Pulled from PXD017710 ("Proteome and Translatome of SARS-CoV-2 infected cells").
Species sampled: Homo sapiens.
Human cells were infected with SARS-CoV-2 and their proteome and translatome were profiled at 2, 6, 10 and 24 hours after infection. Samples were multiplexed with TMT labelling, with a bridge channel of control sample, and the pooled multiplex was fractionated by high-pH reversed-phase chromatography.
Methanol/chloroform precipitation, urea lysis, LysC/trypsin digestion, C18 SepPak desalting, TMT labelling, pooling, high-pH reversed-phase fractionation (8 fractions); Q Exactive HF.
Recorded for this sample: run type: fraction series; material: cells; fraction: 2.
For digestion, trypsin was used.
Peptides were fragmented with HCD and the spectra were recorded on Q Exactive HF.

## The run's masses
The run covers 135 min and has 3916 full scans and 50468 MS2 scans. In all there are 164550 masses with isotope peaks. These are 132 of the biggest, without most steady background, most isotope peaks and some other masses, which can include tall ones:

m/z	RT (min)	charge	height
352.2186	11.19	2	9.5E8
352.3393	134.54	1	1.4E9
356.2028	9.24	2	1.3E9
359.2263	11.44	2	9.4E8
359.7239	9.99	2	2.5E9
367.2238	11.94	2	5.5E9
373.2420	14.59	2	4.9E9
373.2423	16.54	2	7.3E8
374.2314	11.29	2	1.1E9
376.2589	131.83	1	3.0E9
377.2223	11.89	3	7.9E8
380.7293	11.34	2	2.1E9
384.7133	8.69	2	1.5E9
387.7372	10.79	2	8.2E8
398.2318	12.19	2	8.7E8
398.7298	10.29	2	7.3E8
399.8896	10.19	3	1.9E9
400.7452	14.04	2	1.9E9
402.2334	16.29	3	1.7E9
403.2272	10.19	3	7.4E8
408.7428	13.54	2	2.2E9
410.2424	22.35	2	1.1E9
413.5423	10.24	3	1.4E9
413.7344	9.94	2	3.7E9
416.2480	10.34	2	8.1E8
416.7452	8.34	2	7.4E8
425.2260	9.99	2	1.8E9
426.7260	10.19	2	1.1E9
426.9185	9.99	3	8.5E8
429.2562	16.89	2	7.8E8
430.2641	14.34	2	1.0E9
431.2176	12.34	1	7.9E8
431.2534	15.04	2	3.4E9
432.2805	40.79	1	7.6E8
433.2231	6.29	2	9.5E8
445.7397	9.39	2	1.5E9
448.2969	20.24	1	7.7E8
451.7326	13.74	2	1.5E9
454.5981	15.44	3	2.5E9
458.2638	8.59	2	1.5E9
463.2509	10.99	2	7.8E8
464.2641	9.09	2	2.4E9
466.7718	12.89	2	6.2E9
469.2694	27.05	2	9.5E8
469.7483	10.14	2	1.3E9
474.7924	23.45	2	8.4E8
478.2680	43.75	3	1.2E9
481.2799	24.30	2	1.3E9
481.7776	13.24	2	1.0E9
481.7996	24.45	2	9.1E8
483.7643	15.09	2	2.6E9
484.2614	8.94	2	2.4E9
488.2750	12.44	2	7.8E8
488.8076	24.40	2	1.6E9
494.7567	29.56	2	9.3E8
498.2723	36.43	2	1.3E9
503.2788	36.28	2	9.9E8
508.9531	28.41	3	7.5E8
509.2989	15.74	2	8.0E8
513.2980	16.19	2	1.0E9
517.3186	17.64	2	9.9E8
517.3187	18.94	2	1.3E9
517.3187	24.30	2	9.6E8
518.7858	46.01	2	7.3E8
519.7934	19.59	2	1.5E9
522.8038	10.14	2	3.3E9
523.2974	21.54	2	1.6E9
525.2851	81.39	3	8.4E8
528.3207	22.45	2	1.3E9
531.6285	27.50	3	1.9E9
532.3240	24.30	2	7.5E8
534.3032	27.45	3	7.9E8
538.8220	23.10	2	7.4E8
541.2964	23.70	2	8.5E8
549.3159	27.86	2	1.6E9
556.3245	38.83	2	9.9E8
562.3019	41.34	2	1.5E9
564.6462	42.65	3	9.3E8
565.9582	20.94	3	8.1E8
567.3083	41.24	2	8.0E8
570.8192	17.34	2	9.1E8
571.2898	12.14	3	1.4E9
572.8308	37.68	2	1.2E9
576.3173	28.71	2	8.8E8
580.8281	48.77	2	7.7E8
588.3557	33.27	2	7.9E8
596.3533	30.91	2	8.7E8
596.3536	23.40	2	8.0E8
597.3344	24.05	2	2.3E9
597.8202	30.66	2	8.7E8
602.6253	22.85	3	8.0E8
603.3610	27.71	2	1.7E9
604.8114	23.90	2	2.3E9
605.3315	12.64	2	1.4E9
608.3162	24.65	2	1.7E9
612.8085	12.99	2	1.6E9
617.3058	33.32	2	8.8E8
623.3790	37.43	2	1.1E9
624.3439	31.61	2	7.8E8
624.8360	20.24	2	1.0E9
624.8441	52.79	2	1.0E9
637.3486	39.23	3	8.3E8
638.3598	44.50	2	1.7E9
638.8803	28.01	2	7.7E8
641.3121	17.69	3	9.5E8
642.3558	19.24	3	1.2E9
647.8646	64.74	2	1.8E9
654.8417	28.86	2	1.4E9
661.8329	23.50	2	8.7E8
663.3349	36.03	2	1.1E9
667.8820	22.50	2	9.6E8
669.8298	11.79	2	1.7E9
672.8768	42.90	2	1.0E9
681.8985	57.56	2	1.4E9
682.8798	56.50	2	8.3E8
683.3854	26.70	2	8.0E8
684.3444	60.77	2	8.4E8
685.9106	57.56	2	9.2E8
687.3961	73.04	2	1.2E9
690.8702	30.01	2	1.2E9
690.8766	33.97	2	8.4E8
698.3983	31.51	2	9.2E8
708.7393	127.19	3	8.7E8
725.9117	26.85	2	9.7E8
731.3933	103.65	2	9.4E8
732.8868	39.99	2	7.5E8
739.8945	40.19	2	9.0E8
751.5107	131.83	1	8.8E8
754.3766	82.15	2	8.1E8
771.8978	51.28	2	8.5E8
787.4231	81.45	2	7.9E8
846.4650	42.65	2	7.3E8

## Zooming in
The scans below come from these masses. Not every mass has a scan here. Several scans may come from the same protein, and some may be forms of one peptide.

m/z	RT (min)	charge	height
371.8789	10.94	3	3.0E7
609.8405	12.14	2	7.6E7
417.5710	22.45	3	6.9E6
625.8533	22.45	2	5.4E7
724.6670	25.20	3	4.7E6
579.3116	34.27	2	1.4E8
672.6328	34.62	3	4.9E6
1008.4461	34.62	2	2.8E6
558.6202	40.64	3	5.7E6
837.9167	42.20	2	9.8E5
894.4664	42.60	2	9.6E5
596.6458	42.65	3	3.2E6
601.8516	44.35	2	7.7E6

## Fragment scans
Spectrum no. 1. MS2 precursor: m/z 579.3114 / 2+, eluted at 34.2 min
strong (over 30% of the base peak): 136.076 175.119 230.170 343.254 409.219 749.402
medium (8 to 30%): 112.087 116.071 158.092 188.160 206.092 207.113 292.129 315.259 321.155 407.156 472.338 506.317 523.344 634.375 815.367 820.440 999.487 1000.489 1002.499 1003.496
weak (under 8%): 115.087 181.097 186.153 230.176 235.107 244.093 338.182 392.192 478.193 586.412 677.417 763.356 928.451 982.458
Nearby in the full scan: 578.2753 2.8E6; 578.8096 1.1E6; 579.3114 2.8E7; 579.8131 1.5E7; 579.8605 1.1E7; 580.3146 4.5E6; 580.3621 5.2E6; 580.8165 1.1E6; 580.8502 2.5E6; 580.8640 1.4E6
Putative IDs:
* (+229.16)-IYQDAYR: 0.99
Protein: Transcription factor A, mitochondrial (TFAM, Q00059)
Marked peaks: 112.087 immonium R-NH3; 136.076 immonium Y; 158.092 y1-NH3; 175.119 y1; 207.113 int AY-CO; 230.170 cleaved tag; 235.107 int AY; 244.093 int QD; 292.129 int YQ; 315.259 a1; 321.155 y2-NH3; 338.182 y2; 343.254 b1; 392.192 y3-NH3; 407.156 int YQD; 409.219 y3; 478.193 int YQDA; 506.317 b2; 634.375 b3; 749.402 b4; 815.367 y6; 820.440 b5

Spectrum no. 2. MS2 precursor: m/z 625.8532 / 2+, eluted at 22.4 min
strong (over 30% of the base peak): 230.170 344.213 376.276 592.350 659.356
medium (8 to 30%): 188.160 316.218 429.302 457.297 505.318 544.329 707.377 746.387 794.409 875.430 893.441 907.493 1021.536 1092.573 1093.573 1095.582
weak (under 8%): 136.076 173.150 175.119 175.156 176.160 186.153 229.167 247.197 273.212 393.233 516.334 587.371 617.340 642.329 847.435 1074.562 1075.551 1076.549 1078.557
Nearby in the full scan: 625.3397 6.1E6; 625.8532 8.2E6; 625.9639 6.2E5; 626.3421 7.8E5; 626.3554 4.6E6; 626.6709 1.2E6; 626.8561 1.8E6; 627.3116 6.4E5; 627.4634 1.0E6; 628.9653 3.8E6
Putative IDs:
* (+229.16)-NLSDSEK(+229.16): 0.99
Protein: Transcription factor A, mitochondrial (TFAM, Q00059)
Marked peaks: 230.170 cleaved tag; 316.218 a1; 344.213 b1; 376.276 y1; 429.302 a2; 457.297 b2; 505.318 y2; 516.334 a3; 544.329 b3; 592.350 y3; 617.340 precursor-NH3 2+; 642.329 b4-NH3; 659.356 b4; 707.377 y4; 746.387 b5; 794.409 y5; 847.435 a6; 875.430 b6; 907.493 y6

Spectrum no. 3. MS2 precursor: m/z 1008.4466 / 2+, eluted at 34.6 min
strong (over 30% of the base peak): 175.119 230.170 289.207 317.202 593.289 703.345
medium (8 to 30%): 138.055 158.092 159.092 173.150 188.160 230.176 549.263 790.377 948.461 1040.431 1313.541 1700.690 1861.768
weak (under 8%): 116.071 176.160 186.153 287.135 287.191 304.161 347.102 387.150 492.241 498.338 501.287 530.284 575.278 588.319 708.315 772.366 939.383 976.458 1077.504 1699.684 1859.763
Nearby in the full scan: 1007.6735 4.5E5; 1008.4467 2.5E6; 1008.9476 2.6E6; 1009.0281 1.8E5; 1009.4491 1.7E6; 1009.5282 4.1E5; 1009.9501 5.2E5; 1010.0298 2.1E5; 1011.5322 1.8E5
Putative IDs:
* (+229.16)-SPSSDSWTC(+57.02)ADTSTER: 0.99
Protein: ADP-ribosylation factor GTPase-activating protein 1 (ARFGAP1, Q8N6T3)
Marked peaks: 158.092 y1-NH3; 159.092 immonium W; 175.119 y1; 230.170 cleaved tag; 287.135 y2-NH3; 289.207 a1; 304.161 y2; 317.202 b1; 347.102 int C(+57.02)AD; 387.150 int PSSD; 492.241 y4; 501.287 b3; 575.278 y5-H2O; 588.319 b4; 593.289 y5; 703.345 b5; 708.315 y6; 772.366 b6-H2O; 790.377 b6; 939.383 y8; 948.461 a7; 976.458 b7; 1040.431 y9; 1077.504 b8; 1313.541 y11; 1699.684 y15; 1700.690 y15 isotope

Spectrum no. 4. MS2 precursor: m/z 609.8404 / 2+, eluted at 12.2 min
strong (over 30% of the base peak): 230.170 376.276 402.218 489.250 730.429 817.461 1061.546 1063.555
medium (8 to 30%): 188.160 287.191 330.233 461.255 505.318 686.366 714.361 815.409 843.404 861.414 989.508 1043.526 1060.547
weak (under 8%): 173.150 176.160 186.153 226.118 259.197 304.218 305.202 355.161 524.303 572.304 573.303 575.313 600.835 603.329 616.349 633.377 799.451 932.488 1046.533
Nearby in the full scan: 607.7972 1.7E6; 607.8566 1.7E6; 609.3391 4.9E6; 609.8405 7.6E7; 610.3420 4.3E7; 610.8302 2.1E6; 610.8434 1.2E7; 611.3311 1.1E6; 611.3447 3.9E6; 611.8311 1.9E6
Putative IDs:
* (+229.16)-GDSPQEK(+229.16): 0.99
Protein: Transcription factor A, mitochondrial (TFAM, Q00059)
Marked peaks: 226.118 int PQ; 230.170 cleaved tag; 259.197 a1; 287.191 b1; 355.161 int PQE; 376.276 y1; 402.218 b2; 461.255 a3; 489.250 b3; 505.318 y2; 600.835 precursor-H2O 2+; 616.349 y3-NH3; 633.377 y3; 686.366 a5; 714.361 b5; 730.429 y4; 799.451 y5-H2O; 815.409 a6; 817.461 y5; 843.404 b6; 932.488 y6

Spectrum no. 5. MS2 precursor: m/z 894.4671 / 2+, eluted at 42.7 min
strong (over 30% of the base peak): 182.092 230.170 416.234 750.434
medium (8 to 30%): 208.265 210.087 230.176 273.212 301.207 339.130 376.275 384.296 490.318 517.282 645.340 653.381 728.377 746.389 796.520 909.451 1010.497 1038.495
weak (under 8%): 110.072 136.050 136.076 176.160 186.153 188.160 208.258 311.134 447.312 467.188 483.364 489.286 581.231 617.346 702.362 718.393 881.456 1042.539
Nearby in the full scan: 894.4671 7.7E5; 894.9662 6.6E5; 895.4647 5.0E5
Putative IDs:
* (+229.16)-ADTQTYQ(+0.98)PYNK(+229.16): 0.99
Protein: Enhancer of rudimentary homolog (ERH, P84090)
Marked peaks: 136.076 immonium Y; 230.170 cleaved tag; 273.212 a1; 301.207 b1; 376.275 y1; 416.234 b2; 489.286 a3; 490.318 y2; 517.282 b3; 617.346 a4; 645.340 b4; 653.381 y3; 718.393 a5; 728.377 b5-H2O; 746.389 b5; 750.434 y4; 881.456 a6; 909.451 b6; 1010.497 a7; 1038.495 b7; 1042.539 y6

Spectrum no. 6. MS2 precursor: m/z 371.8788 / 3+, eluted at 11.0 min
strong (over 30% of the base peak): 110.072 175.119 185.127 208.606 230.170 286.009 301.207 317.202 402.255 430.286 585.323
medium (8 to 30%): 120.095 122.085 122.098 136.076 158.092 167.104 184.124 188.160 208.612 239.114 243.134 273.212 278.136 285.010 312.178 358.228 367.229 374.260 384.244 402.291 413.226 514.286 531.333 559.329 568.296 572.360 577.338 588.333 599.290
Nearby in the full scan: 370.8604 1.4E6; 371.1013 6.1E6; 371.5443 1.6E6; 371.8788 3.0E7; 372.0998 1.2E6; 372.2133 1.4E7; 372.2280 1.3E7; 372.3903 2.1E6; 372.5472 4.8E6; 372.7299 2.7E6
Putative IDs:
* (+229.16)-ATLGETHR: 0.99
Protein: Lysosomal acid glucosylceramidase (GBA1, P04062)
Marked peaks: 110.072 immonium H; 158.092 y1-NH3; 175.119 y1; 230.170 cleaved tag; 273.212 a1; 301.207 b1; 312.178 y2; 374.260 a2; 384.244 b2-H2O; 402.255 b2; 413.226 y3; 572.360 b4; 599.290 y5

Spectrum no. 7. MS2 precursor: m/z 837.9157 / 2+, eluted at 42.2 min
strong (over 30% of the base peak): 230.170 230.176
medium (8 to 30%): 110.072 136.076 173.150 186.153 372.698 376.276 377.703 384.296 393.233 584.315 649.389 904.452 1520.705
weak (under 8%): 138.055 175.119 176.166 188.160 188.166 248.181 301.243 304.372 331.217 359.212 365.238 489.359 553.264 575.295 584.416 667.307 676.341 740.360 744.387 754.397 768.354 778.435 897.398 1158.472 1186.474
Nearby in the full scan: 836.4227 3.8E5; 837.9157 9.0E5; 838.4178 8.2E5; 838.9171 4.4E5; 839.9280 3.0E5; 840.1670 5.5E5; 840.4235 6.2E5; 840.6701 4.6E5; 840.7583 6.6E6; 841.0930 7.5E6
Putative IDs:
* (+229.16)-YC(+57.02)NTEEC(+57.02)LK(+229.16): 0.99
Protein: AT-rich interactive domain-containing protein 4B (ARID4B, Q4LE39)
Marked peaks: 136.076 immonium Y; 230.170 cleaved tag; 365.238 a1; 376.276 y1; 393.233 b1; 489.359 y2; 553.264 b2; 649.389 y3; 667.307 b3; 740.360 a4; 768.354 b4; 778.435 y4; 897.398 b5; 1158.472 a7; 1186.474 b7

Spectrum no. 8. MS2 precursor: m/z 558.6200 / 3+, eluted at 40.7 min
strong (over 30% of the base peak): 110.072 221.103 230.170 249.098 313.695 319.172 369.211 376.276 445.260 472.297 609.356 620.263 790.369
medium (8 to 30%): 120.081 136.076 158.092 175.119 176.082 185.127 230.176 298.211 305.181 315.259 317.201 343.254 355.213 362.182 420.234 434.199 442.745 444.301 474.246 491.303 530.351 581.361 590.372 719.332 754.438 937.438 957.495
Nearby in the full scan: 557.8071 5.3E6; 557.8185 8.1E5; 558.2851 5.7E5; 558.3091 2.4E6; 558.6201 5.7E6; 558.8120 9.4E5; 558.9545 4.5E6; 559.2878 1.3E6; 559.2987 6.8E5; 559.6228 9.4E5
Putative IDs:
* (+229.16)-LEHQFAVGEDSGR: 0.99
Protein: Lysosomal alpha-mannosidase (MAN2B1, O00754)
Marked peaks: 110.072 immonium H; 120.081 immonium F; 158.092 y1-NH3; 175.119 y1; 230.170 cleaved tag; 305.181 b3 2+; 315.259 a1; 319.172 y3; 343.254 b1; 369.211 b4 2+; 434.199 y4; 442.745 b5 2+; 444.301 a2; 472.297 b2; 581.361 a3; 609.356 b3; 620.263 y6; 719.332 y7; 790.369 y8; 937.438 y9

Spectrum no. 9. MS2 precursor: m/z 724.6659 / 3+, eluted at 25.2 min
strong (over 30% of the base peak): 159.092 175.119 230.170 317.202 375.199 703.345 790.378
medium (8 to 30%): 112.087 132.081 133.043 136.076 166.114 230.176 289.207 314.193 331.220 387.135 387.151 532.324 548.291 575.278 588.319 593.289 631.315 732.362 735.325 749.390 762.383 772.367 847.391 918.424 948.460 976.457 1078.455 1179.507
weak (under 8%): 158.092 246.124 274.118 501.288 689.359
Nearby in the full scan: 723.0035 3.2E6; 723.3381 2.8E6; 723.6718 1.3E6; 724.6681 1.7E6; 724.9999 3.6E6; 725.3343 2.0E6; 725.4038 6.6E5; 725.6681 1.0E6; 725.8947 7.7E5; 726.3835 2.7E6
Compared with scan 3, the neutral mass is about 156.10 Da heavier. Recurring here: scan 3's b1, b3, b4, b5, b6, b7 and y1. Moved by the same mass: that scan's y5 to 749.390 (y6 here).
Putative IDs:
* (+229.16)-SPSSDSWTC(+57.02)ADTSTERR: 0.99
Protein: ADP-ribosylation factor GTPase-activating protein 1 (ARFGAP1, Q8N6T3)
Marked peaks: 112.087 immonium R-NH3; 133.043 immonium C(cam); 158.092 y1-NH3; 159.092 immonium W; 166.114 y2 2+; 175.119 y1; 230.170 cleaved tag; 246.124 int SW-CO; 274.118 int SW; 289.207 a1; 314.193 y2-NH3; 317.202 b1; 331.220 y2; 375.199 y6 2+; 387.151 int PSSD; 501.288 b3; 588.319 b4; 631.315 y5-NH3; 703.345 b5; 732.362 y6-NH3; 735.325 y12 2+; 749.390 y6; 762.383 a6; 772.367 b6-H2O; 790.378 b6; 847.391 y7-NH3; 918.424 y8-NH3; 948.460 a7; 976.457 b7; 1078.455 y9-NH3; 1179.507 y10-NH3

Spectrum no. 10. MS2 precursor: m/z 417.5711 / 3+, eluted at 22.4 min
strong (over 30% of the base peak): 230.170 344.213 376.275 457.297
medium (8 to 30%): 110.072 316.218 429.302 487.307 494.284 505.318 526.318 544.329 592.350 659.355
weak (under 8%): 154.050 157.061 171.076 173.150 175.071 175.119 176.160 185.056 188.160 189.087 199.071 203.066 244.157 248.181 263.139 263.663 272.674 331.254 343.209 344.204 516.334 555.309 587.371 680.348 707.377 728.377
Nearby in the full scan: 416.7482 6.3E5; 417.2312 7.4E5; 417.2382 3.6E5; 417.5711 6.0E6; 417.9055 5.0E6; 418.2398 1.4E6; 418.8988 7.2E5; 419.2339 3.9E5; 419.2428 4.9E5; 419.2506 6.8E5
Same neutral mass as scan 2, in a different charge state and at about the same time. Shared peaks include that scan's b1, b2, b3, b4, y1, y2, y3 and y4.
Putative IDs:
* (+229.16)-NLSDSEK(+229.16): 0.99
Protein: Transcription factor A, mitochondrial (TFAM, Q00059)
Marked peaks: 175.071 int SD-CO; 185.056 int SD-H2O; 203.066 int SD; 230.170 cleaved tag; 244.157 y2-H2O 2+; 316.218 a1; 344.213 b1; 376.275 y1; 429.302 a2; 457.297 b2; 487.307 y2-H2O; 505.318 y2; 516.334 a3; 526.318 b3-H2O; 544.329 b3; 592.350 y3; 659.355 b4; 707.377 y4; 728.377 b5-H2O

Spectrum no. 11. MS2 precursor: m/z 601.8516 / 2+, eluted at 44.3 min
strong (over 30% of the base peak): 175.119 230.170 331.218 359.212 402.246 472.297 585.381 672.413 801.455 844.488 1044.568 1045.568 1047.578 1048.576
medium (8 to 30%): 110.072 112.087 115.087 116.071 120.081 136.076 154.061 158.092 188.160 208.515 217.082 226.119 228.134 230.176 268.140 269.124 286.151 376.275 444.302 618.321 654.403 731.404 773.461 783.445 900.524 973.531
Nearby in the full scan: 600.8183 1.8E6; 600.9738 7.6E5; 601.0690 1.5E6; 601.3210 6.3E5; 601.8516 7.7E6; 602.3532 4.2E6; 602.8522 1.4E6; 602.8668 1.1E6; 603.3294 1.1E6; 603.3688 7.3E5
Putative IDs:
* (+229.16)-EIISEVQR: 0.99
Protein: Arf-GAP with SH3 domain, ANK repeat and PH domain-containing protein 2 (ASAP2, O43150)
Marked peaks: 112.087 immonium R-NH3; 158.092 y1-NH3; 175.119 y1; 217.082 int SE; 228.134 int VQ; 230.170 cleaved tag; 286.151 y2-NH3; 331.218 a1; 359.212 b1; 402.246 y3; 444.302 a2; 472.297 b2; 585.381 b3; 618.321 y5; 654.403 b4-H2O; 672.413 b4; 731.404 y6; 773.461 a5; 783.445 b5-H2O; 801.455 b5; 844.488 y7; 900.524 b6

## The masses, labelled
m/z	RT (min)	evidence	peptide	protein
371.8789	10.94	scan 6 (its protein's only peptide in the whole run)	(+229.16)-ATLGETHR	GBA1 (rests on one peptide)
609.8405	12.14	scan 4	(+229.16)-GDSPQEK(+229.16)	TFAM
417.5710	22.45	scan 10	(+229.16)-NLSDSEK(+229.16)	TFAM
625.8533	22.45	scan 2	(+229.16)-NLSDSEK(+229.16)	TFAM
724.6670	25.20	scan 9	(+229.16)-SPSSDSWTC(+57.02)ADTSTERR	ARFGAP1
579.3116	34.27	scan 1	(+229.16)-IYQDAYR	TFAM
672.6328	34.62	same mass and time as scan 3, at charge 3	(+229.16)-SPSSDSWTC(+57.02)ADTSTER	ARFGAP1
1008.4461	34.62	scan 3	(+229.16)-SPSSDSWTC(+57.02)ADTSTER	ARFGAP1
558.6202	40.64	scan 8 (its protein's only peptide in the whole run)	(+229.16)-LEHQFAVGEDSGR	MAN2B1 (rests on one peptide)
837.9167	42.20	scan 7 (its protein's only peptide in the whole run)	(+229.16)-YC(+57.02)NTEEC(+57.02)LK(+229.16)	ARID4B (rests on one peptide)
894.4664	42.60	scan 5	(+229.16)-ADTQTYQ(+0.98)PYNK(+229.16)	ERH
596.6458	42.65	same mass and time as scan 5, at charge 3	(+229.16)-ADTQTYQ(+0.98)PYNK(+229.16)	ERH
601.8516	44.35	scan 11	(+229.16)-EIISEVQR	ASAP2

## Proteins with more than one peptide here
- Scans 1, 2, 4 and 10: 3 peptides of Transcription factor A, mitochondrial (TFAM, Q00059). These scans cover residues 98-104, 175-181 and 191-197 of its 246 residues.
- Scans 3 and 9: 2 peptides of ADP-ribosylation factor GTPase-activating protein 1 (ARFGAP1, Q8N6T3). These scans cover residues 343-359 of its 406 residues.